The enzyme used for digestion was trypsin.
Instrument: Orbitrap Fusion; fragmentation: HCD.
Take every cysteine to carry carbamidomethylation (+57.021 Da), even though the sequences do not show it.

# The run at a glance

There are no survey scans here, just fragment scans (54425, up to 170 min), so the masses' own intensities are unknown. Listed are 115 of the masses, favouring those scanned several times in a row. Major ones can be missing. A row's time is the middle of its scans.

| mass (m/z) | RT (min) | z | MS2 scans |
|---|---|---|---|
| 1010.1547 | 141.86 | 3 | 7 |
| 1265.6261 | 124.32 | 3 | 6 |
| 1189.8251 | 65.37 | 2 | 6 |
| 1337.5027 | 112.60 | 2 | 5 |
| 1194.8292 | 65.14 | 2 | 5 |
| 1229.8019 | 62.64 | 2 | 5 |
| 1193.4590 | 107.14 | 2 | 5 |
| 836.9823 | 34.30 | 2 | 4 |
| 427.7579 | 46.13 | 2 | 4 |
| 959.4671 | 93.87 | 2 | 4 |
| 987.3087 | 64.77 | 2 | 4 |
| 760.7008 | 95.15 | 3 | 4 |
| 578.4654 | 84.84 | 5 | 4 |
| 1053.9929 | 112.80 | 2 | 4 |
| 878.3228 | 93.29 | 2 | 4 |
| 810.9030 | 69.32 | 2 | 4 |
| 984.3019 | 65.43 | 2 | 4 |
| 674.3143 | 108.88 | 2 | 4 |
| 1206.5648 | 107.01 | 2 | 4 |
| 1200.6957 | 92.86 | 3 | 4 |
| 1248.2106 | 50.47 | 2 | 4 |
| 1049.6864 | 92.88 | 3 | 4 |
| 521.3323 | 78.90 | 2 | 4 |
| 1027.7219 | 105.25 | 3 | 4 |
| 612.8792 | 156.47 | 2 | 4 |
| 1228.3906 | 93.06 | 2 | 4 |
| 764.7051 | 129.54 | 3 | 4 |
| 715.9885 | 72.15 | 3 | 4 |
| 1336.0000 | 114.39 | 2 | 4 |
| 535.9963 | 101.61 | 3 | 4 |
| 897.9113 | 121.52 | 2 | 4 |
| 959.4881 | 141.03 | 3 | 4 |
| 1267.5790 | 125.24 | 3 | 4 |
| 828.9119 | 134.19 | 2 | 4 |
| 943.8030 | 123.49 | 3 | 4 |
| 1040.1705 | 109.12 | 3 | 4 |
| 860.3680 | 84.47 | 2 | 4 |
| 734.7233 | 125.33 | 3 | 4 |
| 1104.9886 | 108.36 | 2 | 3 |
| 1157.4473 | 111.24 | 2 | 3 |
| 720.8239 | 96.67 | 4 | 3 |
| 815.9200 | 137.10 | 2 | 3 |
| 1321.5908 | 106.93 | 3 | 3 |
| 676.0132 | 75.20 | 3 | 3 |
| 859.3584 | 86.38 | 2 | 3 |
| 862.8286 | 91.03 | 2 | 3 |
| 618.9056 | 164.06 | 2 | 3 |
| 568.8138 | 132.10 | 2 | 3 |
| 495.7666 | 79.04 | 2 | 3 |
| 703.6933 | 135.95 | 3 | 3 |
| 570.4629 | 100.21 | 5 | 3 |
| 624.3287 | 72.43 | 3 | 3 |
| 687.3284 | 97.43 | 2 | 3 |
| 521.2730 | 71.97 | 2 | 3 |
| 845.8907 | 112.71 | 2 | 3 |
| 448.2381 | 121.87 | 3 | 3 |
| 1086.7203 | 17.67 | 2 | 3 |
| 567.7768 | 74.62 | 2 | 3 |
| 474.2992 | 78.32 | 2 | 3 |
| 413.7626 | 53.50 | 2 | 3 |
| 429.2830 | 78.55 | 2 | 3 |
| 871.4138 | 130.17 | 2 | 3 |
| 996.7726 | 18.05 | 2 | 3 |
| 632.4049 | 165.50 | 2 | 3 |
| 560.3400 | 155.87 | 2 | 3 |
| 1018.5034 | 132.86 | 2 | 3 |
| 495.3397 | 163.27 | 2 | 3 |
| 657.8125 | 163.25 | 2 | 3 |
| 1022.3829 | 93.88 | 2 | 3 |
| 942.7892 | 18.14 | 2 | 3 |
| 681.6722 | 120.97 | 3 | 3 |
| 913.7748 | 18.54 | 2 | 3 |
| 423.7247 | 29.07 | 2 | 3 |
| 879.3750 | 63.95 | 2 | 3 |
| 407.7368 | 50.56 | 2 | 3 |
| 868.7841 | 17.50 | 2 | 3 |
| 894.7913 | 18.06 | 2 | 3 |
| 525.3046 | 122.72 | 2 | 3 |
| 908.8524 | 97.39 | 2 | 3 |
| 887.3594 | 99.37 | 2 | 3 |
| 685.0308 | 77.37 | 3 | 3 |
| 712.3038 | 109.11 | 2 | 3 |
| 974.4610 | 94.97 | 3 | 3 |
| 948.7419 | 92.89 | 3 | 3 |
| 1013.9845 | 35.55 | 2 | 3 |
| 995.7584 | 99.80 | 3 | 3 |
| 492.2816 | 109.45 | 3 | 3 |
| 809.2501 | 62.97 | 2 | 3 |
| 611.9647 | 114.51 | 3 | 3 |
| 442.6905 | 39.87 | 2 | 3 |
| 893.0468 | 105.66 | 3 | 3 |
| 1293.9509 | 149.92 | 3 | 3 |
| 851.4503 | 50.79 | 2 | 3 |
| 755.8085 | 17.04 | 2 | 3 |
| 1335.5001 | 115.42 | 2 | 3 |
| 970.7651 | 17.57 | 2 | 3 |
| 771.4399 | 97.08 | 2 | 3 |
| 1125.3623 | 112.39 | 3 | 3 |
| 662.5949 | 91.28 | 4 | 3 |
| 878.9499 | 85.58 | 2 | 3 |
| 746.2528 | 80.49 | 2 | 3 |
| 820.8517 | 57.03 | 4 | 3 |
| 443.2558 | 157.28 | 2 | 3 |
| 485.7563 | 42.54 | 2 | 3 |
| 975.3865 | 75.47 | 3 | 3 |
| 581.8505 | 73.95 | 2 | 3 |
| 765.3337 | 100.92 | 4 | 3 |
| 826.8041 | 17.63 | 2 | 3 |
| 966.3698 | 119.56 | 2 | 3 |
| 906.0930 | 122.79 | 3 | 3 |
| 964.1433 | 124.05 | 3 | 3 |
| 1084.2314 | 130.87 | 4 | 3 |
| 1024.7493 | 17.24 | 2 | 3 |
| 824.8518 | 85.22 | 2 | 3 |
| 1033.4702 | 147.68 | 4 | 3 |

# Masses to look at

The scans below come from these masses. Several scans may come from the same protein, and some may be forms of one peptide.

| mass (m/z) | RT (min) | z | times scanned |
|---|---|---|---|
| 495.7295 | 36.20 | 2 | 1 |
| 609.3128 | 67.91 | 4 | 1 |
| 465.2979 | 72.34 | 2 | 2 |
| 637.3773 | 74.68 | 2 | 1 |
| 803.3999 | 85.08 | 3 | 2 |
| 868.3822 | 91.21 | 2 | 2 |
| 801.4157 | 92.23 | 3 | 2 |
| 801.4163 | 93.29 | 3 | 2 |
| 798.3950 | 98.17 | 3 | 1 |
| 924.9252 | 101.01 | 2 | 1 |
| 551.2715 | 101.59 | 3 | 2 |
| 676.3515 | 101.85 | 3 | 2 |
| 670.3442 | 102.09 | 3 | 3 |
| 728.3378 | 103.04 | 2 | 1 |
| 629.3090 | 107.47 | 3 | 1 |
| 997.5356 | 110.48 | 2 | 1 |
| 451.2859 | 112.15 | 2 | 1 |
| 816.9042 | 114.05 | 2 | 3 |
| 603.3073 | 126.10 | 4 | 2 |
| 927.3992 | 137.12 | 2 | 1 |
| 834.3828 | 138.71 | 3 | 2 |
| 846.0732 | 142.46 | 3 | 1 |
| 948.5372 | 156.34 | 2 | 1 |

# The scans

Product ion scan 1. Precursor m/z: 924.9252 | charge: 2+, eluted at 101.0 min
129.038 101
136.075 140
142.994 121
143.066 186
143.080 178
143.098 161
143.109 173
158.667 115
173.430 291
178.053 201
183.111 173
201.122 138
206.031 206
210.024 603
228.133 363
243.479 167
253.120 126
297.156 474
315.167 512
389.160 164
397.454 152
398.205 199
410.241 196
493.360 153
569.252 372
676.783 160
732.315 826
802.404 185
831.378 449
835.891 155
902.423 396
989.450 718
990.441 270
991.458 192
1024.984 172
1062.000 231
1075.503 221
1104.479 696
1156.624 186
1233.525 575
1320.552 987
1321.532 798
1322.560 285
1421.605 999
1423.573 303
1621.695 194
Likeliest peptide: LSNLTSEDSAVYYCAR
Probability correct: 0.99
Labelled peaks:
129.038 101 unknown
136.075 140 imm Y
142.994 121 unknown
143.066 186 unknown
143.080 178 unknown
143.098 161 unknown
143.109 173 unknown
158.667 115 unknown
173.430 291 unknown
178.053 201 unknown
183.111 173 b2-H2O
201.122 138 b2
206.031 206 unknown
210.024 603 unknown
228.133 363 internal NL
243.479 167 unknown
253.120 126 unknown
297.156 474 b3-H2O
315.167 512 b3
389.160 164 y3-NH3
397.454 152 unknown
398.205 199 unknown
410.241 196 b4-H2O
493.360 153 unknown
569.252 372 y4
676.783 160 unknown
732.315 826 y5
802.404 185 unknown
831.378 449 y6
835.891 155 unknown
902.423 396 y7
989.450 718 y8
990.441 270 unknown
991.458 192 unknown
1024.984 172 unknown
1062.000 231 unknown
1075.503 221 unknown
1104.479 696 y9
1156.624 186 unknown
1233.525 575 y10
1320.552 987 y11
1321.532 798 unknown
1322.560 285 unknown
1421.605 999 y12
1423.573 303 unknown
1621.695 194 unknown

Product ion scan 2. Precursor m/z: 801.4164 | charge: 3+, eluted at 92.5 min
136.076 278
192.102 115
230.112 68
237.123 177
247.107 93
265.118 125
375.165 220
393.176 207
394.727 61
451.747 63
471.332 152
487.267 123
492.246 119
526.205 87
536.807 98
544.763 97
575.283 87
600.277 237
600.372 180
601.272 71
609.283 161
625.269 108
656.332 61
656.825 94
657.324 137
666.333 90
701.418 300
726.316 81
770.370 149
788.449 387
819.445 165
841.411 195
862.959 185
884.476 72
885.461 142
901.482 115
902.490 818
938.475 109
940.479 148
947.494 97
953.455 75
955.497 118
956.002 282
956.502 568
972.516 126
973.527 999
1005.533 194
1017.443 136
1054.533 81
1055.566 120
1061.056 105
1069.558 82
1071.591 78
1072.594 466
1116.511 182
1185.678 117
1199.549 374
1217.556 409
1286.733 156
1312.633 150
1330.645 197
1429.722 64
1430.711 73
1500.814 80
Likeliest peptide: YTQVWSHDVTIVANSTEASR(+6)K(+4)
Probability correct: 0.99
Labelled peaks:
136.076 278 imm Y
192.102 115 unknown
230.112 68 internal TQ
237.123 177 a2
247.107 93 b2-H2O
265.118 125 b2
375.165 220 b3-H2O
393.176 207 b3
394.727 61 y7++
451.747 63 y8++
471.332 152 y4
487.267 123 y9++
492.246 119 b4
526.205 87 internal WSHD
536.807 98 y10++
544.763 97 unknown
575.283 87 unknown
600.277 237 b10-H2O++
600.372 180 y5
601.272 71 unknown
609.283 161 b10++
625.269 108 unknown
656.332 61 unknown
656.825 94 b11-H2O++
657.324 137 b11-H2O++ 13C
666.333 90 unknown
701.418 300 y6
726.316 81 unknown
770.370 149 unknown
788.449 387 y7
819.445 165 y15++
841.411 195 unknown
862.959 185 y16++
884.476 72 y8-H2O
885.461 142 y8-NH3
901.482 115 unknown
902.490 818 y8
938.475 109 unknown
940.479 148 unknown
947.494 97 y17-NH3++
953.455 75 unknown
955.497 118 unknown
956.002 282 y17++
956.502 568 y9-NH3
972.516 126 unknown
973.527 999 y9
1005.533 194 y18++
1017.443 136 b8
1054.533 81 unknown
1055.566 120 y10-NH3
1061.056 105 y19-NH3++
1069.558 82 y19++
1071.591 78 unknown
1072.594 466 y10
1116.511 182 b9
1185.678 117 y11
1199.549 374 b10-H2O
1217.556 409 b10
1286.733 156 y12
1312.633 150 b11-H2O
1330.645 197 b11
1429.722 64 b12
1430.711 73 unknown
1500.814 80 y14

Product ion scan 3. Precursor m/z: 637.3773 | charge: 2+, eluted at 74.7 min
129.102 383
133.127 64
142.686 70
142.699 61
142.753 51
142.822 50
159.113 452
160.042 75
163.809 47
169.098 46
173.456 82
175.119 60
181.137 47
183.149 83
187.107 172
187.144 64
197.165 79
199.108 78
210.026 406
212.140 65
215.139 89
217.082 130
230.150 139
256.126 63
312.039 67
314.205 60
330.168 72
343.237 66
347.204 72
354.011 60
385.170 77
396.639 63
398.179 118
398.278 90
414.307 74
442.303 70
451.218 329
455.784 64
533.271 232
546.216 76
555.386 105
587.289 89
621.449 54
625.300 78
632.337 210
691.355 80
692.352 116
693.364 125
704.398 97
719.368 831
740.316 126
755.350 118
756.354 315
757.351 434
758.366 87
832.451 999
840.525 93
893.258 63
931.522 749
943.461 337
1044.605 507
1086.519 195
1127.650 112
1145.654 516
Likeliest peptide: KTIVLSVGEATR
Probability correct: 0.99
Labelled peaks:
129.102 383 unknown
133.127 64 unknown
142.686 70 unknown
142.699 61 unknown
142.753 51 unknown
142.822 50 unknown
159.113 452 internal SV-CO
160.042 75 unknown
163.809 47 unknown
169.098 46 internal SV-H2O
173.456 82 unknown
175.119 60 y1
181.137 47 unknown
183.149 83 unknown
187.107 172 internal SV
187.144 64 internal TI-CO
197.165 79 unknown
199.108 78 unknown
210.026 406 unknown
212.140 65 b2-H2O
215.139 89 internal TI
217.082 130 unknown
230.150 139 b2
256.126 63 unknown
312.039 67 unknown
314.205 60 internal TIV
330.168 72 unknown
343.237 66 b3
347.204 72 y3
354.011 60 unknown
385.170 77 unknown
396.639 63 unknown
398.179 118 unknown
398.278 90 unknown
414.307 74 a4
442.303 70 b4
451.218 329 unknown
455.784 64 unknown
533.271 232 y5
546.216 76 unknown
555.386 105 b5
587.289 89 unknown
621.449 54 unknown
625.300 78 unknown
632.337 210 y6
691.355 80 unknown
692.352 116 unknown
693.364 125 unknown
704.398 97 unknown
719.368 831 y7
740.316 126 unknown
755.350 118 unknown
756.354 315 unknown
757.351 434 unknown
758.366 87 unknown
832.451 999 y8
840.525 93 unknown
893.258 63 unknown
931.522 749 y9
943.461 337 unknown
1044.605 507 y10
1086.519 195 unknown
1127.650 112 y11-H2O
1145.654 516 y11

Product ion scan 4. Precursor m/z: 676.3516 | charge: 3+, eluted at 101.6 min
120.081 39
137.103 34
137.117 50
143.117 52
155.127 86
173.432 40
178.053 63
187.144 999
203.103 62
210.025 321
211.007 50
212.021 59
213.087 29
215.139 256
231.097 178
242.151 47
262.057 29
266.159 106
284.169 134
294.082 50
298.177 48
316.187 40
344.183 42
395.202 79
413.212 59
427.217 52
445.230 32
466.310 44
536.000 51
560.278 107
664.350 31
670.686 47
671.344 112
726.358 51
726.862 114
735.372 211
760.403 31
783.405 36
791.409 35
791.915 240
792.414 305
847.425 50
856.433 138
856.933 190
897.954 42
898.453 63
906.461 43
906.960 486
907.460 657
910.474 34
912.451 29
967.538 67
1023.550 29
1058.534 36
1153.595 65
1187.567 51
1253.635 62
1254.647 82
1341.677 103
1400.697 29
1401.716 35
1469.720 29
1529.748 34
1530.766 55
Likeliest peptide: TLTEIQSTADR(+10)QIFEEK(+8)
Probability correct: 0.99
Labelled peaks:
120.081 39 imm F
137.103 34 unknown
137.117 50 y1-H2O
143.117 52 unknown
155.127 86 y1
173.432 40 unknown
178.053 63 unknown
187.144 999 a2
203.103 62 internal TE-CO
210.025 321 unknown
211.007 50 unknown
212.021 59 unknown
213.087 29 internal TE-H2O
215.139 256 b2
231.097 178 internal TE
242.151 47 internal IQ
262.057 29 unknown
266.159 106 y2-H2O
284.169 134 y2
294.082 50 unknown
298.177 48 b3-H2O
316.187 40 b3
344.183 42 internal LTE
395.202 79 y3-H2O
413.212 59 y3
427.217 52 b4-H2O
445.230 32 b4
466.310 44 unknown
536.000 51 unknown
560.278 107 y4
664.350 31 unknown
670.686 47 unknown
671.344 112 y11++
726.358 51 y12-H2O++
726.862 114 y12-NH3++
735.372 211 y12++
760.403 31 unknown
783.405 36 y6-H2O
791.409 35 unknown
791.915 240 y13++
792.414 305 y13++ 13C
847.425 50 y14-H2O++
856.433 138 y14++
856.933 190 y14++ 13C
897.954 42 y15-H2O++
898.453 63 y15-NH3++
906.461 43 unknown
906.960 486 y15++
907.460 657 y15++ 13C
910.474 34 unknown
912.451 29 unknown
967.538 67 y7
1023.550 29 unknown
1058.534 36 unknown
1153.595 65 y9
1187.567 51 unknown
1253.635 62 unknown
1254.647 82 y10
1341.677 103 y11
1400.697 29 unknown
1401.716 35 unknown
1469.720 29 y12
1529.748 34 unknown
1530.766 55 unknown

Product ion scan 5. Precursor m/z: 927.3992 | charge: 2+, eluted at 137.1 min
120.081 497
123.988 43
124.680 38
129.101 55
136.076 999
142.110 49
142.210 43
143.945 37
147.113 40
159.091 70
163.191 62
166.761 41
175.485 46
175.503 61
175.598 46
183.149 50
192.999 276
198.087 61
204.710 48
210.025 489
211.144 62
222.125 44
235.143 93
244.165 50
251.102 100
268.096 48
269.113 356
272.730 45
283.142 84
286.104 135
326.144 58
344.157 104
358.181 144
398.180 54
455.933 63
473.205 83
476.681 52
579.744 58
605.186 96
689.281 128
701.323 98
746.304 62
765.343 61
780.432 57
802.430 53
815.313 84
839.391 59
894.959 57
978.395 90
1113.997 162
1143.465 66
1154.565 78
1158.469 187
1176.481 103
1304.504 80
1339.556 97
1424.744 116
Likeliest peptide: NTQPIM(ox)DTDGSYFVYS
Probability correct: 0.85
Labelled peaks:
120.081 497 imm F
123.988 43 unknown
124.680 38 unknown
129.101 55 unknown
136.076 999 imm Y
142.110 49 unknown
142.210 43 unknown
143.945 37 unknown
147.113 40 unknown
159.091 70 unknown
163.191 62 unknown
166.761 41 unknown
175.485 46 unknown
175.503 61 unknown
175.598 46 unknown
183.149 50 internal PI-CO
192.999 276 unknown
198.087 61 b2-H2O
204.710 48 unknown
210.025 489 unknown
211.144 62 internal PI
222.125 44 unknown
235.143 93 unknown
244.165 50 unknown
251.102 100 y2-H2O
268.096 48 unknown
269.113 356 y2
272.730 45 unknown
283.142 84 unknown
286.104 135 unknown
326.144 58 b3-H2O
344.157 104 b3
358.181 144 internal PIM(ox)
398.180 54 unknown
455.933 63 unknown
473.205 83 internal PIM(ox)D
476.681 52 unknown
579.744 58 unknown
605.186 96 unknown
689.281 128 internal PIM(ox)DTD
701.323 98 b6
746.304 62 unknown
765.343 61 y6
780.432 57 unknown
802.430 53 unknown
815.313 84 unknown
839.391 59 unknown
894.959 57 unknown
978.395 90 unknown
1113.997 162 unknown
1143.465 66 unknown
1154.565 78 unknown
1158.469 187 b11-H2O
1176.481 103 b11
1304.504 80 unknown
1339.556 97 b12
1424.744 116 unknown

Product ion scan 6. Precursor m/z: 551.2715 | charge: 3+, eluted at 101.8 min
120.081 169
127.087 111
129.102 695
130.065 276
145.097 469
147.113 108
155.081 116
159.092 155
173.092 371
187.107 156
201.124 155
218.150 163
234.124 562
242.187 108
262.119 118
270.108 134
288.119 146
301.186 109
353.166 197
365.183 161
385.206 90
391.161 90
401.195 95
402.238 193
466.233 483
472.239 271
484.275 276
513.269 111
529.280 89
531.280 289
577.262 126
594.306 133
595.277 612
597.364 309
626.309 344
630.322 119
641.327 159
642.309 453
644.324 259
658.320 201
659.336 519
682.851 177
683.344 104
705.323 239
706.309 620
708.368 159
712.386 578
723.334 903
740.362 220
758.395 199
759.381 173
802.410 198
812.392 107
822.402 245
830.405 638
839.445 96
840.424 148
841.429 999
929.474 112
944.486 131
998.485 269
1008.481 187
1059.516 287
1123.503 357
Likeliest peptide: ATDLKDWVQETM(ox)AK
Probability correct: 0.99
Labelled peaks:
120.081 169 unknown
127.087 111 unknown
129.102 695 y1-H2O
130.065 276 unknown
145.097 469 a2
147.113 108 y1
155.081 116 b2-H2O
159.092 155 imm W
173.092 371 b2
187.107 156 unknown
201.124 155 y2-NH3
218.150 163 y2
234.124 562 unknown
242.187 108 internal LK
262.119 118 unknown
270.108 134 b3-H2O
288.119 146 b3
301.186 109 y3-CH4SO
353.166 197 y6-H2O++
365.183 161 y3
385.206 90 unknown
391.161 90 unknown
401.195 95 unknown
402.238 193 y4-CH4SO
466.233 483 y4
472.239 271 internal DLKD
484.275 276 unknown
513.269 111 unknown
529.280 89 internal KDWV
531.280 289 y5-CH4SO
577.262 126 y5-H2O
594.306 133 y10-CH4SO++
595.277 612 y5
597.364 309 unknown
626.309 344 y10++
630.322 119 unknown
641.327 159 unknown
642.309 453 unknown
644.324 259 b6
658.320 201 unknown
659.336 519 y6-CH4SO
682.851 177 y11++
683.344 104 unknown
705.323 239 y6-H2O
706.309 620 y6-NH3
708.368 159 unknown
712.386 578 unknown
723.334 903 y6
740.362 220 y12++
758.395 199 unknown
759.381 173 unknown
802.410 198 a7
812.392 107 b7-H2O
822.402 245 y7
830.405 638 b7
839.445 96 unknown
840.424 148 unknown
841.429 999 unknown
929.474 112 b8
944.486 131 y8-CH4SO
998.485 269 unknown
1008.481 187 y8
1059.516 287 y9-CH4SO
1123.503 357 y9

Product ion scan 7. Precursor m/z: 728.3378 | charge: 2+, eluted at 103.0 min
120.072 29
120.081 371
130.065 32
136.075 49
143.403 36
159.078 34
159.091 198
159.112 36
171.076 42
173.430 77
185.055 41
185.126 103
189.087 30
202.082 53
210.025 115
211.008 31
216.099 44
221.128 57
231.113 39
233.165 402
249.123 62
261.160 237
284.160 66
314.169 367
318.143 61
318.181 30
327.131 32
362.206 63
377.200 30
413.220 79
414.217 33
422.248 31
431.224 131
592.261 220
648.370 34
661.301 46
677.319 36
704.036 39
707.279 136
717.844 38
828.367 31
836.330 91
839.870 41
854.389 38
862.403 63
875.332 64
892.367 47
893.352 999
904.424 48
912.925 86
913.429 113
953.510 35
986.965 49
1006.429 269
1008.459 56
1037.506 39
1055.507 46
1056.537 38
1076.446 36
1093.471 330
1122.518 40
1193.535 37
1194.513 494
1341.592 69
Likeliest peptide: no reliable match

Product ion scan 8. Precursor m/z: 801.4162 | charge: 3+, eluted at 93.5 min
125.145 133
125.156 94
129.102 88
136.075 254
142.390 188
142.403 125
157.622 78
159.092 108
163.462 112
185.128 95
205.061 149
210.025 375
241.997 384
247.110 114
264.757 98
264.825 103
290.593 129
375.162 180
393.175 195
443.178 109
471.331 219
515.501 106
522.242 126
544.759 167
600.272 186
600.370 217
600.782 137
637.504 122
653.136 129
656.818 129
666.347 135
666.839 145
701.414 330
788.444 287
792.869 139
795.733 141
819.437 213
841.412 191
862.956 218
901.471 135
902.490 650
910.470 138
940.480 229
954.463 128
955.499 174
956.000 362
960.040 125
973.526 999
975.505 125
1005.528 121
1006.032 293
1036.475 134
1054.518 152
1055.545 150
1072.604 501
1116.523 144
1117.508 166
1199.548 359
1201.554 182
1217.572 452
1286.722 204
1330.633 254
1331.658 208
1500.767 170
Same precursor as scan 2. Shared peaks include that scan's y8, y9, y10, y12, y15++, y16++, y17++ and y18++.
Likeliest peptide: YTQVWSHDVTIVANSTEASR(+6)K(+4)
Probability correct: 0.99
Labelled peaks:
125.145 133 unknown
125.156 94 unknown
129.102 88 unknown
136.075 254 imm Y
142.390 188 unknown
142.403 125 unknown
157.622 78 unknown
159.092 108 imm W
163.462 112 unknown
185.128 95 unknown
205.061 149 unknown
210.025 375 unknown
241.997 384 unknown
247.110 114 b2-H2O
264.757 98 unknown
264.825 103 unknown
290.593 129 unknown
375.162 180 b3-H2O
393.175 195 b3
443.178 109 unknown
471.331 219 y4
515.501 106 unknown
522.242 126 unknown
544.759 167 unknown
600.272 186 b10-H2O++
600.370 217 y5
600.782 137 unknown
637.504 122 unknown
653.136 129 unknown
656.818 129 b11-H2O++
666.347 135 unknown
666.839 145 unknown
701.414 330 y6
788.444 287 y7
792.869 139 unknown
795.733 141 prec-NH3+++
819.437 213 y15++
841.412 191 unknown
862.956 218 y16++
901.471 135 unknown
902.490 650 y8
910.470 138 unknown
940.480 229 unknown
954.463 128 unknown
955.499 174 unknown
956.000 362 y17++
960.040 125 unknown
973.526 999 y9
975.505 125 unknown
1005.528 121 y18++
1006.032 293 unknown
1036.475 134 b19-H2O++
1054.518 152 unknown
1055.545 150 unknown
1072.604 501 y10
1116.523 144 b9
1117.508 166 unknown
1199.548 359 b10-H2O
1201.554 182 unknown
1217.572 452 b10
1286.722 204 y12
1330.633 254 b11
1331.658 208 unknown
1500.767 170 b13

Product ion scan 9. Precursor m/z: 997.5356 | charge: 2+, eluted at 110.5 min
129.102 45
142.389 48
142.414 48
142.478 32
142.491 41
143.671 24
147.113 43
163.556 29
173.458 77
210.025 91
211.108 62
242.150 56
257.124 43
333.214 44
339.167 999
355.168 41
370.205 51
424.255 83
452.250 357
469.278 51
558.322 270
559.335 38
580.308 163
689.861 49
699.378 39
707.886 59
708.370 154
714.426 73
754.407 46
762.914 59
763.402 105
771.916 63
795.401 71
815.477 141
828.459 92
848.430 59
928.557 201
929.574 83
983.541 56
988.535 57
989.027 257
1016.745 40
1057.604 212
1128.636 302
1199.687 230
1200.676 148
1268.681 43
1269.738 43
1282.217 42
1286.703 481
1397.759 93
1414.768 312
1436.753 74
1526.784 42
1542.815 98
Likeliest peptide: (pyro)-QVQLQQSGSELVRPGASVK
Probability correct: 0.99
Labelled peaks:
129.102 45 y1-H2O
142.389 48 unknown
142.414 48 unknown
142.478 32 unknown
142.491 41 unknown
143.671 24 unknown
147.113 43 y1
163.556 29 unknown
173.458 77 unknown
210.025 91 unknown
211.108 62 b2
242.150 56 internal QL
257.124 43 internal QQ
333.214 44 y3
339.167 999 b3
355.168 41 unknown
370.205 51 unknown
424.255 83 a4
452.250 357 b4
469.278 51 internal VQLQ
558.322 270 y6
559.335 38 unknown
580.308 163 b5
689.861 49 unknown
699.378 39 y14-NH3++
707.886 59 y14++
708.370 154 b6
714.426 73 y7
754.407 46 unknown
762.914 59 y15-H2O++
763.402 105 y15-NH3++
771.916 63 y15++
795.401 71 b7
815.477 141 unknown
828.459 92 y16++
848.430 59 unknown
928.557 201 unknown
929.574 83 unknown
983.541 56 unknown
988.535 57 prec-H2O++
989.027 257 prec-NH3++
1016.745 40 unknown
1057.604 212 unknown
1128.636 302 unknown
1199.687 230 unknown
1200.676 148 unknown
1268.681 43 unknown
1269.738 43 unknown
1282.217 42 unknown
1286.703 481 y13
1397.759 93 unknown
1414.768 312 y14
1436.753 74 b13
1526.784 42 unknown
1542.815 98 y15

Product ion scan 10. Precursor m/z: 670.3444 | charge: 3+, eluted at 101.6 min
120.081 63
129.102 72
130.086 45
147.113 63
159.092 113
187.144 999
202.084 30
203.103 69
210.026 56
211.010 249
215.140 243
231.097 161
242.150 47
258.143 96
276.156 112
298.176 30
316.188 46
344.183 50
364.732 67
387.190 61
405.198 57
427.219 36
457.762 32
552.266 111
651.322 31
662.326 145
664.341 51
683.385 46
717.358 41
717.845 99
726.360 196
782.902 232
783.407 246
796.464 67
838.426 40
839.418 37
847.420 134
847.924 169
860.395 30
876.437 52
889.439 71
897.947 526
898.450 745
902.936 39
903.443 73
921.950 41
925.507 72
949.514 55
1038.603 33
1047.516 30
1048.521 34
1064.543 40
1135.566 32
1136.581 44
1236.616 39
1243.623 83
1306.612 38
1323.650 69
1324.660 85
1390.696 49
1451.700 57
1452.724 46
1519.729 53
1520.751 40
Against scan 4, the neutral mass is about 18.02 Da lighter. Recurring here: that scan's b2 and b3. Moved by the same mass, divided by the ion's charge: scan 4's y7 to 949.514, y9 to 1135.566, y10 to 1236.616, y11 to 1323.650, y11++ to 662.326.
Likeliest peptide: TLTEIQSTADRQIFEEK
Probability correct: 0.99
Labelled peaks:
120.081 63 imm F
129.102 72 y1-H2O
130.086 45 y1-NH3
147.113 63 y1
159.092 113 unknown
187.144 999 a2
202.084 30 unknown
203.103 69 y3++
210.026 56 unknown
211.010 249 unknown
215.140 243 b2
231.097 161 internal TE
242.150 47 internal IQ
258.143 96 y2-H2O
276.156 112 y2
298.176 30 b3-H2O
316.188 46 b3
344.183 50 internal LTE
364.732 67 unknown
387.190 61 y3-H2O
405.198 57 y3
427.219 36 b4-H2O
457.762 32 unknown
552.266 111 y4
651.322 31 unknown
662.326 145 y11++
664.341 51 prec-H2O+++
683.385 46 unknown
717.358 41 y12-H2O++
717.845 99 y12-NH3++
726.360 196 y12++
782.902 232 y13++
783.407 246 y13++ 13C
796.464 67 unknown
838.426 40 y14-H2O++
839.418 37 unknown
847.420 134 y14++
847.924 169 y14++ 13C
860.395 30 unknown
876.437 52 unknown
889.439 71 y15-NH3++
897.947 526 y15++
898.450 745 y15++ 13C
902.936 39 unknown
903.443 73 unknown
921.950 41 unknown
925.507 72 unknown
949.514 55 y7
1038.603 33 unknown
1047.516 30 y8-NH3
1048.521 34 y8-NH3 13C
1064.543 40 y8
1135.566 32 y9
1136.581 44 unknown
1236.616 39 y10
1243.623 83 unknown
1306.612 38 y11-NH3
1323.650 69 y11
1324.660 85 y11 13C
1390.696 49 unknown
1451.700 57 y12
1452.724 46 unknown
1519.729 53 unknown
1520.751 40 unknown

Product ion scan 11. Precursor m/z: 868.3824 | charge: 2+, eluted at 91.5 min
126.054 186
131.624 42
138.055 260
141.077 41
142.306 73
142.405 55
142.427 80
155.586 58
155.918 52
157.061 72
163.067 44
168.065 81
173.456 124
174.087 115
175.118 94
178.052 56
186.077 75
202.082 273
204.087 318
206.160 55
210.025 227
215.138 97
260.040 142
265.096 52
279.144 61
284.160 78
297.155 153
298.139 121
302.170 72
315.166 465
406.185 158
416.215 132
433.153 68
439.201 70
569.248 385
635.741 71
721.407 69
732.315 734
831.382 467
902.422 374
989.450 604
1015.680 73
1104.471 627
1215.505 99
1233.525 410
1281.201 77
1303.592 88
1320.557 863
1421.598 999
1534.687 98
Relative to scan 1, this peptide measures about 113.09 Da lighter. Recurring here: that scan's y5, y6, y7, y8, y9, y10, y11 and y12. Shifted by that mass: scan 1's b3 to 202.082 (b2 here).
Likeliest peptide: SNLTSEDSAVYYCAR
Probability correct: 0.99
Labelled peaks:
126.054 186 unknown
131.624 42 unknown
138.055 260 unknown
141.077 41 unknown
142.306 73 unknown
142.405 55 unknown
142.427 80 unknown
155.586 58 unknown
155.918 52 unknown
157.061 72 unknown
163.067 44 unknown
168.065 81 unknown
173.456 124 unknown
174.087 115 a2
175.118 94 y1
178.052 56 unknown
186.077 75 unknown
202.082 273 b2
204.087 318 unknown
206.160 55 unknown
210.025 227 unknown
215.138 97 internal LT
260.040 142 unknown
265.096 52 unknown
279.144 61 unknown
284.160 78 internal LTS-H2O
297.155 153 b3-H2O
298.139 121 b3-NH3
302.170 72 internal LTS
315.166 465 b3
406.185 158 y3
416.215 132 b4
433.153 68 internal TSED
439.201 70 unknown
569.248 385 y4
635.741 71 unknown
721.407 69 unknown
732.315 734 y5
831.382 467 y6
902.422 374 y7
989.450 604 y8
1015.680 73 unknown
1104.471 627 y9
1215.505 99 y10-H2O
1233.525 410 y10
1281.201 77 unknown
1303.592 88 unknown
1320.557 863 y11
1421.598 999 y12
1534.687 98 y13

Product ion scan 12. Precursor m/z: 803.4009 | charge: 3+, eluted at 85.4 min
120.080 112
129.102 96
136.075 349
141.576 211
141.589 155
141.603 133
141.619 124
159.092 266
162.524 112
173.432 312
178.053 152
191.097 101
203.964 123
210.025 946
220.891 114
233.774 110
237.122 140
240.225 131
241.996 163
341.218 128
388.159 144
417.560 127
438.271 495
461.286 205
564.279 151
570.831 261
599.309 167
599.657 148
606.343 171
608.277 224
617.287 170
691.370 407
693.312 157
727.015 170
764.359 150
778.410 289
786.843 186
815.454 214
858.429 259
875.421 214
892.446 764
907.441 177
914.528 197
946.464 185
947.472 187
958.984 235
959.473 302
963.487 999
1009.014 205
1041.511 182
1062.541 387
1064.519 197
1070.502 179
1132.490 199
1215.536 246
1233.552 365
Likeliest peptide: YTQVW(ox)SHDVTIVANSTEASRK
Probability correct: 0.30
Alternatives: YTQVWSH(ox)DVTIVANSTEASRK, 0.10
Labelled peaks under the best match:
120.080 112 unknown
129.102 96 y1-H2O
136.075 349 imm Y
141.576 211 unknown
141.589 155 unknown
141.603 133 unknown
141.619 124 unknown
159.092 266 imm W
162.524 112 unknown
173.432 312 unknown
178.053 152 unknown
191.097 101 unknown
203.964 123 unknown
210.025 946 unknown
220.891 114 unknown
233.774 110 unknown
237.122 140 a2
240.225 131 unknown
241.996 163 unknown
341.218 128 unknown
388.159 144 unknown
417.560 127 unknown
438.271 495 unknown
461.286 205 y4
564.279 151 unknown
570.831 261 unknown
599.309 167 unknown
599.657 148 unknown
606.343 171 unknown
608.277 224 b10-H2O++
617.287 170 b10++
691.370 407 y6
693.312 157 unknown
727.015 170 unknown
764.359 150 unknown
778.410 289 y7
786.843 186 unknown
815.454 214 unknown
858.429 259 unknown
875.421 214 y8-NH3
892.446 764 y8
907.441 177 unknown
914.528 197 unknown
946.464 185 y9-NH3
947.472 187 y9-NH3 13C
958.984 235 y17++
959.473 302 unknown
963.487 999 y9
1009.014 205 unknown
1041.511 182 unknown
1062.541 387 y10
1064.519 197 unknown
1070.502 179 unknown
1132.490 199 b9
1215.536 246 b10-H2O
1233.552 365 b10

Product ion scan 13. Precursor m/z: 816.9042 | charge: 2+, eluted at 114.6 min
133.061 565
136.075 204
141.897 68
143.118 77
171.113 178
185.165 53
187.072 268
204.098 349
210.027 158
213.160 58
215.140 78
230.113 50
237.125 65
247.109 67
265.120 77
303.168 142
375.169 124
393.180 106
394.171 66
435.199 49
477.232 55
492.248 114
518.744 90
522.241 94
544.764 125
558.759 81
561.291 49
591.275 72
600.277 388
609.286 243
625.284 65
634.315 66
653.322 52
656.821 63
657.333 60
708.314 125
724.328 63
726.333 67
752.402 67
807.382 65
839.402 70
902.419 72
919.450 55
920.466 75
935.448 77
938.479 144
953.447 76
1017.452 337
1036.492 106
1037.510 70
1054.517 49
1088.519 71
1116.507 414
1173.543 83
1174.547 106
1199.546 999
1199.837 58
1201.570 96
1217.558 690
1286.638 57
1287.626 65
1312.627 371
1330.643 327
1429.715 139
Against scan 8, the neutral mass is about 769.43 Da lighter. The peaks in common include that scan's b3, b9, b10 and b11. Shifted by that mass: scan 8's y8 to 133.061 (y1 here), y9 to 204.098 (y2 here), y10 to 303.168 (y3 here).
Likeliest peptide: YTQVWSHDVTIVAN
Probability correct: 0.98
Labelled peaks:
133.061 565 y1
136.075 204 imm Y
141.897 68 unknown
143.118 77 internal VA-CO
171.113 178 internal VA
185.165 53 internal IV-CO
187.072 268 y2-NH3
204.098 349 y2
210.027 158 unknown
213.160 58 internal IV
215.140 78 internal TI
230.113 50 internal TQ
237.125 65 a2
247.109 67 b2-H2O
265.120 77 b2
303.168 142 y3
375.169 124 b3-H2O
393.180 106 b3
394.171 66 unknown
435.199 49 unknown
477.232 55 unknown
492.248 114 b4
518.744 90 unknown
522.241 94 unknown
544.764 125 unknown
558.759 81 b9++
561.291 49 unknown
591.275 72 unknown
600.277 388 b10-H2O++
609.286 243 b10++
625.284 65 unknown
634.315 66 unknown
653.322 52 unknown
656.821 63 b11-H2O++
657.333 60 unknown
708.314 125 unknown
724.328 63 unknown
726.333 67 unknown
752.402 67 unknown
807.382 65 unknown
839.402 70 unknown
902.419 72 b7
919.450 55 unknown
920.466 75 unknown
935.448 77 unknown
938.479 144 unknown
953.447 76 unknown
1017.452 337 b8
1036.492 106 unknown
1037.510 70 unknown
1054.517 49 unknown
1088.519 71 a9
1116.507 414 b9
1173.543 83 unknown
1174.547 106 unknown
1199.546 999 b10-H2O
1199.837 58 unknown
1201.570 96 unknown
1217.558 690 b10
1286.638 57 unknown
1287.626 65 unknown
1312.627 371 b11-H2O
1330.643 327 b11
1429.715 139 b12

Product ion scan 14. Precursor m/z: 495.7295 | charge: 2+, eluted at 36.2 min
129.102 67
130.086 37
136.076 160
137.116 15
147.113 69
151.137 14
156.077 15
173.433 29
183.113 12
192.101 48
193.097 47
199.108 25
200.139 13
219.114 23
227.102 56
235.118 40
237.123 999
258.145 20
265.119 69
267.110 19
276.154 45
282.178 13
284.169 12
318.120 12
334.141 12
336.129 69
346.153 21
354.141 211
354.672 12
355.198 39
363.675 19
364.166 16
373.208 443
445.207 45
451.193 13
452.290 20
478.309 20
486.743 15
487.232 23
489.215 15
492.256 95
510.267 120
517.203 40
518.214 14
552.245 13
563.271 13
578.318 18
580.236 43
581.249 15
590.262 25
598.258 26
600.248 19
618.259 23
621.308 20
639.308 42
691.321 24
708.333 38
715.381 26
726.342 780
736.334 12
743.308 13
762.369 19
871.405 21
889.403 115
Likeliest peptide: TYSEHPEK
Probability correct: 0.99
Labelled peaks:
129.102 67 y1-H2O
130.086 37 y1-NH3
136.076 160 imm Y
137.116 15 unknown
147.113 69 y1
151.137 14 unknown
156.077 15 unknown
173.433 29 unknown
183.113 12 unknown
192.101 48 unknown
193.097 47 unknown
199.108 25 internal PE-CO
200.139 13 unknown
219.114 23 unknown
227.102 56 internal PE
235.118 40 internal HP
237.123 999 a2
258.145 20 y2-H2O
265.119 69 b2
267.110 19 internal EH
276.154 45 y2
282.178 13 unknown
284.169 12 unknown
318.120 12 unknown
334.141 12 b3-H2O
336.129 69 internal SEH-H2O
346.153 21 unknown
354.141 211 internal SEH
354.672 12 y6-H2O++
355.198 39 y3-H2O
363.675 19 y6++
364.166 16 unknown
373.208 443 y3
445.207 45 y7++
451.193 13 internal SEHP
452.290 20 unknown
478.309 20 unknown
486.743 15 unknown
487.232 23 unknown
489.215 15 unknown
492.256 95 y4-H2O
510.267 120 y4
517.203 40 internal YSEH
518.214 14 unknown
552.245 13 unknown
563.271 13 unknown
578.318 18 unknown
580.236 43 unknown
581.249 15 unknown
590.262 25 unknown
598.258 26 unknown
600.248 19 b5-H2O
618.259 23 unknown
621.308 20 unknown
639.308 42 y5
691.321 24 unknown
708.333 38 y6-H2O
715.381 26 unknown
726.342 780 y6
736.334 12 unknown
743.308 13 unknown
762.369 19 unknown
871.405 21 unknown
889.403 115 y7

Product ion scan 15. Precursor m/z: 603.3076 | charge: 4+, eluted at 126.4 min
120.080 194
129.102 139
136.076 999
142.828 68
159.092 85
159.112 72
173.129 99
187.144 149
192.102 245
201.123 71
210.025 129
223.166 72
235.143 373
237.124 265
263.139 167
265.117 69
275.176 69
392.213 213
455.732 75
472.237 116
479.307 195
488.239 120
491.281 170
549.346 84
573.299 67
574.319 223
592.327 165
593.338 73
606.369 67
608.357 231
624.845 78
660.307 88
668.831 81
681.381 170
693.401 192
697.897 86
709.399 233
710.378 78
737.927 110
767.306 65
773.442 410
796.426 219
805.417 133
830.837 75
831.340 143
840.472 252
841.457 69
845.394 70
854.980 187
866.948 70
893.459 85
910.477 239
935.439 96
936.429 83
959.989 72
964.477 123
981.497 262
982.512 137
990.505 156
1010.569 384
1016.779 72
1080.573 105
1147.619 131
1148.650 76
Relative to scan 13, this peptide measures about 777.41 Da heavier. Recurring here: scan 13's b2. Moved by the same mass: that scan's y1 to 910.477 (y8 here), y2 to 981.497 (y9 here), y3 to 1080.573 (y10 here).
Likeliest peptide: YTQVWSHDVTIVANSTEASR(+10)K(+8)
Probability correct: 0.99
Labelled peaks:
120.080 194 unknown
129.102 139 unknown
136.076 999 imm Y
142.828 68 unknown
159.092 85 imm W
159.112 72 unknown
173.129 99 unknown
187.144 149 unknown
192.102 245 unknown
201.123 71 unknown
210.025 129 unknown
223.166 72 unknown
235.143 373 unknown
237.124 265 a2
263.139 167 unknown
265.117 69 b2
275.176 69 unknown
392.213 213 unknown
455.732 75 y8++
472.237 116 unknown
479.307 195 y4
488.239 120 unknown
491.281 170 unknown
549.346 84 unknown
573.299 67 unknown
574.319 223 unknown
592.327 165 unknown
593.338 73 unknown
606.369 67 unknown
608.357 231 y5
624.845 78 unknown
660.307 88 b5-H2O
668.831 81 unknown
681.381 170 unknown
693.401 192 unknown
697.897 86 unknown
709.399 233 y6
710.378 78 unknown
737.927 110 unknown
767.306 65 unknown
773.442 410 unknown
796.426 219 y7
805.417 133 unknown
830.837 75 unknown
831.340 143 unknown
840.472 252 unknown
841.457 69 unknown
845.394 70 unknown
854.980 187 unknown
866.948 70 y16++
893.459 85 y8-NH3
910.477 239 y8
935.439 96 unknown
936.429 83 unknown
959.989 72 y17++
964.477 123 y9-NH3
981.497 262 y9
982.512 137 unknown
990.505 156 unknown
1010.569 384 unknown
1016.779 72 unknown
1080.573 105 y10
1147.619 131 unknown
1148.650 76 unknown

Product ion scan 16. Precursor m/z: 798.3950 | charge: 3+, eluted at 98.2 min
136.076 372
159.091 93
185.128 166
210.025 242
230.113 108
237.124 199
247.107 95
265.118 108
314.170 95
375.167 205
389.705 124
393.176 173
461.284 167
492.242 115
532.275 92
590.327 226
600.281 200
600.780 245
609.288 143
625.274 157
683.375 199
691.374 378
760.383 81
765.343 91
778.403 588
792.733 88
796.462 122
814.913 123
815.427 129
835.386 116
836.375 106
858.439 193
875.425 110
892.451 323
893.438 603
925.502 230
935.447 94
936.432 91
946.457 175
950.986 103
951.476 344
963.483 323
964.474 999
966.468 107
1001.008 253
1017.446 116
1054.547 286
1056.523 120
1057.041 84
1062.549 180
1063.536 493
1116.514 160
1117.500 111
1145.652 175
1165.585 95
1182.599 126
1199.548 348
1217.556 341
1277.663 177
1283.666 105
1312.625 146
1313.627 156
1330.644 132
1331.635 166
Compared with scan 13, the neutral mass is about 760.37 Da heavier. The peaks in common include scan 13's b2, b3, b4, b8, b9, b10, b10++ and b11. Moved by the same mass: that scan's y1 to 893.438 (y8 here), y2 to 964.474 (y9 here), y3 to 1063.536 (y10 here).
Likeliest peptide: YTQVWSHDVTIVAN(deam)STEASRK
Probability correct: 0.95
Labelled peaks:
136.076 372 imm Y
159.091 93 imm W
185.128 166 unknown
210.025 242 unknown
230.113 108 internal TQ
237.124 199 a2
247.107 95 b2-H2O
265.118 108 b2
314.170 95 unknown
375.167 205 b3-H2O
389.705 124 y7++
393.176 173 b3
461.284 167 y4
492.242 115 b4
532.275 92 y10++
590.327 226 y5
600.281 200 b10-H2O++
600.780 245 b10-NH3++
609.288 143 b10++
625.274 157 unknown
683.375 199 unknown
691.374 378 y6
760.383 81 y7-H2O
765.343 91 b6
778.403 588 y7
792.733 88 prec-NH3+++
796.462 122 unknown
814.913 123 y15++
815.427 129 unknown
835.386 116 unknown
836.375 106 unknown
858.439 193 y16++
875.425 110 y8-H2O
892.451 323 unknown
893.438 603 y8
925.502 230 unknown
935.447 94 unknown
936.432 91 unknown
946.457 175 y9-H2O
950.986 103 unknown
951.476 344 y17++
963.483 323 unknown
964.474 999 y9
966.468 107 unknown
1001.008 253 y18++
1017.446 116 b8
1054.547 286 unknown
1056.523 120 y19-NH3++
1057.041 84 unknown
1062.549 180 unknown
1063.536 493 y10
1116.514 160 b9
1117.500 111 unknown
1145.652 175 unknown
1165.585 95 unknown
1182.599 126 unknown
1199.548 348 b10-H2O
1217.556 341 b10
1277.663 177 y12
1283.666 105 unknown
1312.625 146 b11-H2O
1313.627 156 b11-NH3
1330.644 132 b11
1331.635 166 unknown

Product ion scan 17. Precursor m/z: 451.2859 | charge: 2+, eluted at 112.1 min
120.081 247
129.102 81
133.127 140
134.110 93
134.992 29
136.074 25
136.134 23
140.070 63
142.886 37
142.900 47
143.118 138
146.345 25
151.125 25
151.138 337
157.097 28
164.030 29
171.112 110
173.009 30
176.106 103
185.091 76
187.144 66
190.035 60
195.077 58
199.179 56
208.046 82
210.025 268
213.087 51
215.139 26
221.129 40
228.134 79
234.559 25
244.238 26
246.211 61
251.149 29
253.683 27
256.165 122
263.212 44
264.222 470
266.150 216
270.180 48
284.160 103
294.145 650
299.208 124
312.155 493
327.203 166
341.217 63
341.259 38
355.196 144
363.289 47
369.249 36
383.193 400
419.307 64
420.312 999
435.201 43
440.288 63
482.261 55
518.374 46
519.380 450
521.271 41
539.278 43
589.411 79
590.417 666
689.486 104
Likeliest peptide: VADPVGVLK(+4)
Probability correct: 0.98
Labelled peaks:
120.081 247 unknown
129.102 81 unknown
133.127 140 y1-H2O
134.110 93 y1-NH3
134.992 29 unknown
136.074 25 unknown
136.134 23 unknown
140.070 63 unknown
142.886 37 unknown
142.900 47 unknown
143.118 138 a2
146.345 25 unknown
151.125 25 unknown
151.138 337 y1
157.097 28 unknown
164.030 29 unknown
171.112 110 b2
173.009 30 unknown
176.106 103 unknown
185.091 76 unknown
187.144 66 unknown
190.035 60 unknown
195.077 58 unknown
199.179 56 unknown
208.046 82 unknown
210.025 268 unknown
213.087 51 unknown
215.139 26 unknown
221.129 40 unknown
228.134 79 unknown
234.559 25 unknown
244.238 26 unknown
246.211 61 y2-H2O
251.149 29 unknown
253.683 27 unknown
256.165 122 internal VGV
263.212 44 unknown
264.222 470 y2
266.150 216 unknown
270.180 48 internal GVL
284.160 103 unknown
294.145 650 unknown
299.208 124 unknown
312.155 493 internal DPV
327.203 166 unknown
341.217 63 unknown
341.259 38 unknown
355.196 144 a4
363.289 47 y3
369.249 36 internal VGVL
383.193 400 b4
419.307 64 unknown
420.312 999 y4
435.201 43 unknown
440.288 63 unknown
482.261 55 b5
518.374 46 unknown
519.380 450 y5
521.271 41 b6-H2O
539.278 43 b6
589.411 79 unknown
590.417 666 unknown
689.486 104 unknown

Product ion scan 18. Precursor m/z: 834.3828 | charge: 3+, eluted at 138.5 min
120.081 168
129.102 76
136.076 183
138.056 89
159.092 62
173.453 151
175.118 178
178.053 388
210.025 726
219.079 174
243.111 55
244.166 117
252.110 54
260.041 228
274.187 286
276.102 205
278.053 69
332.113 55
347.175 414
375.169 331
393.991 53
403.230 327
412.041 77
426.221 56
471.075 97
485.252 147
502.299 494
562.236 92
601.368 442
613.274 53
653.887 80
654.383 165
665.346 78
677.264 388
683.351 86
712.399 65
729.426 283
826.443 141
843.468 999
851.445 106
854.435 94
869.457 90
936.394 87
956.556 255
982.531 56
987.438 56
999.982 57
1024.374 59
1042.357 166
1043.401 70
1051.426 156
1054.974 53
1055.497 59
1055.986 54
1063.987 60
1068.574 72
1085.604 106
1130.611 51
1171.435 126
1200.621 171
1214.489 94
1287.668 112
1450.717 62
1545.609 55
Likeliest peptide: AM(ox)GVPMM(diox)GLDYSDEINQVVEVR
Probability correct: 0.45
Alternatives: AM(ox)GVPM(diox)MGLDYSDEINQVVEVR, 0.40
Labelled peaks under the best match:
120.081 168 unknown
129.102 76 unknown
136.076 183 imm Y
138.056 89 unknown
159.092 62 unknown
173.453 151 unknown
175.118 178 y1
178.053 388 unknown
210.025 726 unknown
219.079 174 b2
243.111 55 internal NQ
244.166 117 unknown
252.110 54 unknown
260.041 228 unknown
274.187 286 y2
276.102 205 b3
278.053 69 unknown
332.113 55 unknown
347.175 414 a4
375.169 331 b4
393.991 53 unknown
403.230 327 y3
412.041 77 unknown
426.221 56 unknown
471.075 97 unknown
485.252 147 unknown
502.299 494 y4
562.236 92 internal PMM(diox)GL
601.368 442 y5
613.274 53 unknown
653.887 80 unknown
654.383 165 unknown
665.346 78 unknown
677.264 388 internal PMM(diox)GLD
683.351 86 unknown
712.399 65 y6-NH3
729.426 283 y6
826.443 141 y7-NH3
843.468 999 y7
851.445 106 unknown
854.435 94 unknown
869.457 90 unknown
936.394 87 b9
956.556 255 y8
982.531 56 unknown
987.438 56 unknown
999.982 57 unknown
1024.374 59 unknown
1042.357 166 unknown
1043.401 70 unknown
1051.426 156 b10
1054.974 53 y18-H2O++
1055.497 59 unknown
1055.986 54 unknown
1063.987 60 y18++
1068.574 72 y9-NH3
1085.604 106 y9
1130.611 51 unknown
1171.435 126 unknown
1200.621 171 y10
1214.489 94 b11
1287.668 112 y11
1450.717 62 y12
1545.609 55 b14

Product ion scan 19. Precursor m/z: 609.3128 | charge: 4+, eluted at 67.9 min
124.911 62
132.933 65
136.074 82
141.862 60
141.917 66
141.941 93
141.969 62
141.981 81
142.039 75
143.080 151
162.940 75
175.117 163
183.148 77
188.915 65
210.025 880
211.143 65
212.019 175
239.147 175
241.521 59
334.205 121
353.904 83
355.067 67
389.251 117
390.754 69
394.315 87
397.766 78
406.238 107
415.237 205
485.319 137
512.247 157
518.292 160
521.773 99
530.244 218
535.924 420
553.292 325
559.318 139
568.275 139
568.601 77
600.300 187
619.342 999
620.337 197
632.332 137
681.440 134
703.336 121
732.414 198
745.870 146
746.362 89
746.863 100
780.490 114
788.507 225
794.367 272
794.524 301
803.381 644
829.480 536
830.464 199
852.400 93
Likeliest peptide: RPEEPPRKDPSSNDPLTETIR
Probability correct: 0.90
Labelled peaks:
124.911 62 unknown
132.933 65 unknown
136.074 82 unknown
141.862 60 unknown
141.917 66 unknown
141.941 93 unknown
141.969 62 unknown
141.981 81 unknown
142.039 75 unknown
143.080 151 unknown
162.940 75 unknown
175.117 163 y1
183.148 77 internal PL-CO
188.915 65 unknown
210.025 880 unknown
211.143 65 internal PL
212.019 175 unknown
239.147 175 unknown
241.521 59 unknown
334.205 121 unknown
353.904 83 unknown
355.067 67 unknown
389.251 117 y3
390.754 69 unknown
394.315 87 unknown
397.766 78 unknown
406.238 107 y7-H2O++
415.237 205 y7++
485.319 137 unknown
512.247 157 b4
518.292 160 y4
521.773 99 unknown
530.244 218 unknown
535.924 420 b14+++
553.292 325 b9++
559.318 139 unknown
568.275 139 b15+++
568.601 77 unknown
600.300 187 unknown
619.342 999 y5
620.337 197 unknown
632.332 137 unknown
681.440 134 unknown
703.336 121 unknown
732.414 198 y6
745.870 146 b13++
746.362 89 unknown
746.863 100 unknown
780.490 114 unknown
788.507 225 unknown
794.367 272 b14-H2O++
794.524 301 unknown
803.381 644 b14++
829.480 536 y7
830.464 199 unknown
852.400 93 unknown

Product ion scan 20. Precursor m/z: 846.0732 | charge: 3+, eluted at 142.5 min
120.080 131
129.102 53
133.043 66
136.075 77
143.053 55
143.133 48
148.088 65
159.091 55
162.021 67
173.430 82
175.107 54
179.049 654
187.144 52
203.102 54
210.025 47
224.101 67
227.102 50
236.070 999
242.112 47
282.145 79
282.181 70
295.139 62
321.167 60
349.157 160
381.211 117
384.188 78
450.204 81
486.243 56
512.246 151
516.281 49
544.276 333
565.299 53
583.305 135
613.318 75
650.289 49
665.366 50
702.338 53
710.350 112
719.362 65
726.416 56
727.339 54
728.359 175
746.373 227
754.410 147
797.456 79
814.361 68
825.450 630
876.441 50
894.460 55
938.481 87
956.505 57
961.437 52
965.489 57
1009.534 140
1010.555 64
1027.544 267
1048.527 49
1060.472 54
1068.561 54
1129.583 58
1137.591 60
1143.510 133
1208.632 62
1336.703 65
Likeliest peptide: TTPPSVYPLAPGSAAQTNSM(ox)VTLGC
Probability correct: 0.50
Alternatives: TTPPSVYPLAP(ox)GSAAQTNSMVTLGC, 0.40
Labelled peaks under the best match:
120.080 131 unknown
129.102 53 unknown
133.043 66 imm C(cam)
136.075 77 imm Y
143.053 55 unknown
143.133 48 unknown
148.088 65 unknown
159.091 55 unknown
162.021 67 unknown
173.430 82 unknown
175.107 54 a2
179.049 654 y1
187.144 52 unknown
203.102 54 b2
210.025 47 unknown
224.101 67 internal PGS-H2O
227.102 50 unknown
236.070 999 y2
242.112 47 internal PGS
282.145 79 b3-H2O
282.181 70 internal PLA
295.139 62 unknown
321.167 60 unknown
349.157 160 y3
381.211 117 internal PPSV
384.188 78 internal PGSAA
450.204 81 y4
486.243 56 unknown
512.246 151 internal PGSAAQ
516.281 49 unknown
544.276 333 internal PPSVY
565.299 53 b6-H2O
583.305 135 b6
613.318 75 unknown
650.289 49 unknown
665.366 50 unknown
702.338 53 unknown
710.350 112 unknown
719.362 65 unknown
726.416 56 unknown
727.339 54 unknown
728.359 175 b7-H2O
746.373 227 b7
754.410 147 unknown
797.456 79 unknown
814.361 68 unknown
825.450 630 unknown
876.441 50 unknown
894.460 55 unknown
938.481 87 unknown
956.505 57 b9
961.437 52 unknown
965.489 57 unknown
1009.534 140 b10-H2O
1010.555 64 unknown
1027.544 267 b10
1048.527 49 unknown
1060.472 54 unknown
1068.561 54 unknown
1129.583 58 unknown
1137.591 60 unknown
1143.510 133 unknown
1208.632 62 unknown
1336.703 65 unknown

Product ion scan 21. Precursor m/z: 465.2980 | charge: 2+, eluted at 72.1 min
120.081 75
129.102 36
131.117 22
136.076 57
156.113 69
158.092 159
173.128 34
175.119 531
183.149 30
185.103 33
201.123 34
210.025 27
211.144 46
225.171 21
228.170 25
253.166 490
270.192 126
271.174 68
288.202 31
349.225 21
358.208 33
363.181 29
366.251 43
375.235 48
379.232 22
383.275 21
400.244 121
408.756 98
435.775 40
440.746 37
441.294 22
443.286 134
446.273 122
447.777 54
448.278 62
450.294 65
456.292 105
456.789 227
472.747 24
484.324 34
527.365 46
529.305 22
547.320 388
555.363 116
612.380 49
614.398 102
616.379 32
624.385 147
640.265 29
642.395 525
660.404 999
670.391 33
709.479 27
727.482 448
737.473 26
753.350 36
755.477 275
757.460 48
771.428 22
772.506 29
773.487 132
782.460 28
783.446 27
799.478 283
Likeliest peptide: LRLTASLR
Probability correct: 0.99
Labelled peaks:
120.081 75 unknown
129.102 36 unknown
131.117 22 unknown
136.076 57 unknown
156.113 69 unknown
158.092 159 y1-NH3
173.128 34 internal SL-CO
175.119 531 y1
183.149 30 unknown
185.103 33 unknown
201.123 34 internal SL
210.025 27 unknown
211.144 46 unknown
225.171 21 unknown
228.170 25 unknown
253.166 490 b2-NH3
270.192 126 b2
271.174 68 y2-NH3
288.202 31 y2
349.225 21 unknown
358.208 33 y3-NH3
363.181 29 unknown
366.251 43 b3-NH3
375.235 48 y3
379.232 22 unknown
383.275 21 b3
400.244 121 y7-NH3++
408.756 98 y7++
435.775 40 unknown
440.746 37 unknown
441.294 22 unknown
443.286 134 unknown
446.273 122 y4
447.777 54 unknown
448.278 62 unknown
450.294 65 unknown
456.292 105 prec-H2O++
456.789 227 prec-NH3++
472.747 24 unknown
484.324 34 b4
527.365 46 a5
529.305 22 y5-H2O
547.320 388 y5
555.363 116 b5
612.380 49 unknown
614.398 102 a6
616.379 32 unknown
624.385 147 b6-H2O
640.265 29 unknown
642.395 525 b6
660.404 999 y6
670.391 33 unknown
709.479 27 unknown
727.482 448 a7
737.473 26 b7-H2O
753.350 36 unknown
755.477 275 b7
757.460 48 unknown
771.428 22 unknown
772.506 29 unknown
773.487 132 unknown
782.460 28 unknown
783.446 27 unknown
799.478 283 y7-NH3

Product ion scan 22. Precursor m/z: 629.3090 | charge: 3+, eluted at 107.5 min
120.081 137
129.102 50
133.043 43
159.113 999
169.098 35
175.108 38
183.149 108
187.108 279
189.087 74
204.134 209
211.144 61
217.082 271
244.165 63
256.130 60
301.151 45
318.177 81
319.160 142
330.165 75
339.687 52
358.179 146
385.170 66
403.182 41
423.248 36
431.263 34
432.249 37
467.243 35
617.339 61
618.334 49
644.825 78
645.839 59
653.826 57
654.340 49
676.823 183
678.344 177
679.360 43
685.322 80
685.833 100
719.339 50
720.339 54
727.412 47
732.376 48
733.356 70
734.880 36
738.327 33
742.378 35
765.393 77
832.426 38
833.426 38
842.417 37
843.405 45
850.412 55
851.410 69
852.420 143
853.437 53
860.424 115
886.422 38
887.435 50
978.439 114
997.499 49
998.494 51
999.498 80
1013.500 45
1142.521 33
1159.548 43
Likeliest peptide: SVSELP(ox)IM(ox)HQDWLNGK
Probability correct: 0.60
Alternatives: SVSELPIM(ox)H(ox)QDWLNGK, 0.10
Labelled peaks under the best match:
120.081 137 unknown
129.102 50 y1-H2O
133.043 43 unknown
159.113 999 a2
169.098 35 b2-H2O
175.108 38 unknown
183.149 108 unknown
187.108 279 b2
189.087 74 internal SE-CO
204.134 209 y2
211.144 61 unknown
217.082 271 internal SE
244.165 63 unknown
256.130 60 b3-H2O
301.151 45 y3-NH3
318.177 81 y3
319.160 142 unknown
330.165 75 internal SEL
339.687 52 unknown
358.179 146 y6-NH3++
385.170 66 b4-H2O
403.182 41 b4
423.248 36 unknown
431.263 34 y4
432.249 37 unknown
467.243 35 unknown
617.339 61 y5
618.334 49 unknown
644.825 78 unknown
645.839 59 unknown
653.826 57 unknown
654.340 49 unknown
676.823 183 y11-H2O++
678.344 177 unknown
679.360 43 unknown
685.322 80 unknown
685.833 100 y11++
719.339 50 b12-H2O++
720.339 54 unknown
727.412 47 unknown
732.376 48 y6
733.356 70 y12-H2O++
734.880 36 unknown
738.327 33 unknown
742.378 35 y12++
765.393 77 unknown
832.426 38 unknown
833.426 38 unknown
842.417 37 y7-H2O
843.405 45 y7-NH3
850.412 55 y14++
851.410 69 unknown
852.420 143 unknown
853.437 53 unknown
860.424 115 y7
886.422 38 unknown
887.435 50 unknown
978.439 114 unknown
997.499 49 y8
998.494 51 y8 13C
999.498 80 unknown
1013.500 45 unknown
1142.521 33 unknown
1159.548 43 unknown

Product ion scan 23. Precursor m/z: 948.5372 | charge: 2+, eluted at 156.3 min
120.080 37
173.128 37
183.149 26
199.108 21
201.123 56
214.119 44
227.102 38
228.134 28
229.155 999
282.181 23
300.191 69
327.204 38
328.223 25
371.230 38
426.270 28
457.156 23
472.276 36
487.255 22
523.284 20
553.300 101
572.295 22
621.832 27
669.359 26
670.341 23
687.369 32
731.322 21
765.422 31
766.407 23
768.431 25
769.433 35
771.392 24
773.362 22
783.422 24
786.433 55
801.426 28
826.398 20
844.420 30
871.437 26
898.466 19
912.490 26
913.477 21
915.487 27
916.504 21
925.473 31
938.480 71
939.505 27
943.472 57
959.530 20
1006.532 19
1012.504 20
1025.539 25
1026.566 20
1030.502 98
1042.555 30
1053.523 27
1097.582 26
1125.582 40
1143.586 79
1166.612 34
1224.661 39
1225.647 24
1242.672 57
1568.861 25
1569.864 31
Likeliest peptide: SLVATSQVEDLVVNLVPL
Probability correct: 0.99
Labelled peaks:
120.080 37 unknown
173.128 37 a2
183.149 26 unknown
199.108 21 unknown
201.123 56 b2
214.119 44 internal VN
227.102 38 unknown
228.134 28 internal QV
229.155 999 y2
282.181 23 b3-H2O
300.191 69 b3
327.204 38 internal VNL
328.223 25 y3
371.230 38 b4
426.270 28 internal LVVN
457.156 23 unknown
472.276 36 b5
487.255 22 unknown
523.284 20 unknown
553.300 101 unknown
572.295 22 unknown
621.832 27 unknown
669.359 26 b7-H2O
670.341 23 b7-NH3
687.369 32 b7
731.322 21 unknown
765.422 31 unknown
766.407 23 unknown
768.431 25 b8-H2O
769.433 35 unknown
771.392 24 unknown
773.362 22 unknown
783.422 24 unknown
786.433 55 b8
801.426 28 unknown
826.398 20 unknown
844.420 30 unknown
871.437 26 unknown
898.466 19 unknown
912.490 26 unknown
913.477 21 unknown
915.487 27 b9
916.504 21 unknown
925.473 31 unknown
938.480 71 unknown
939.505 27 unknown
943.472 57 unknown
959.530 20 unknown
1006.532 19 unknown
1012.504 20 b10-H2O
1025.539 25 unknown
1026.566 20 unknown
1030.502 98 b10
1042.555 30 unknown
1053.523 27 unknown
1097.582 26 unknown
1125.582 40 b11-H2O
1143.586 79 b11
1166.612 34 unknown
1224.661 39 b12-H2O
1225.647 24 b12-NH3
1242.672 57 b12
1568.861 25 b15
1569.864 31 b15 13C

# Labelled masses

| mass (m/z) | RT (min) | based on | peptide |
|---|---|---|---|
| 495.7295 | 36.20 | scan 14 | TYSEHPEK |
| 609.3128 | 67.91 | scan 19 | RPEEPPRKDPSSNDPLTETIR |
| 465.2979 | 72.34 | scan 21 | LRLTASLR |
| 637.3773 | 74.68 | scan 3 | KTIVLSVGEATR |
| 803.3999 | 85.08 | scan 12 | YTQVW(ox)SHDVTIVANSTEASRK (only a guess) |
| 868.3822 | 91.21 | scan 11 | SNLTSEDSAVYYCAR |
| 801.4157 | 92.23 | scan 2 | YTQVWSHDVTIVANSTEASR(+6)K(+4) |
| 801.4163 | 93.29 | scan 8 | YTQVWSHDVTIVANSTEASR(+6)K(+4) |
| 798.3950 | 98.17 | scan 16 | YTQVWSHDVTIVAN(deam)STEASRK |
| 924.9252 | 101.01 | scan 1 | LSNLTSEDSAVYYCAR |
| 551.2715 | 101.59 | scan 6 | ATDLKDWVQETM(ox)AK |
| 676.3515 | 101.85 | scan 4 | TLTEIQSTADR(+10)QIFEEK(+8) |
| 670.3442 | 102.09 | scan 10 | TLTEIQSTADRQIFEEK |
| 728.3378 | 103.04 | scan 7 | no label |
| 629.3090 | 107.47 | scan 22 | SVSELP(ox)IM(ox)HQDWLNGK (uncertain) |
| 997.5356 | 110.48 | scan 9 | (pyro)-QVQLQQSGSELVRPGASVK |
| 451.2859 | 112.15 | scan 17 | VADPVGVLK(+4) |
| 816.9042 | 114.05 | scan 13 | YTQVWSHDVTIVAN |
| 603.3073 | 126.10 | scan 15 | YTQVWSHDVTIVANSTEASR(+10)K(+8) |
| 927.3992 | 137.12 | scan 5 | NTQPIM(ox)DTDGSYFVYS |
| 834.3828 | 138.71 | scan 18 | AM(ox)GVPMM(diox)GLDYSDEINQVVEVR (site uncertain) |
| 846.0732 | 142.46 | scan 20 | TTPPSVYPLAPGSAAQTNSM(ox)VTLGC (site uncertain) |
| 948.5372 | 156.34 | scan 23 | SLVATSQVEDLVVNLVPL |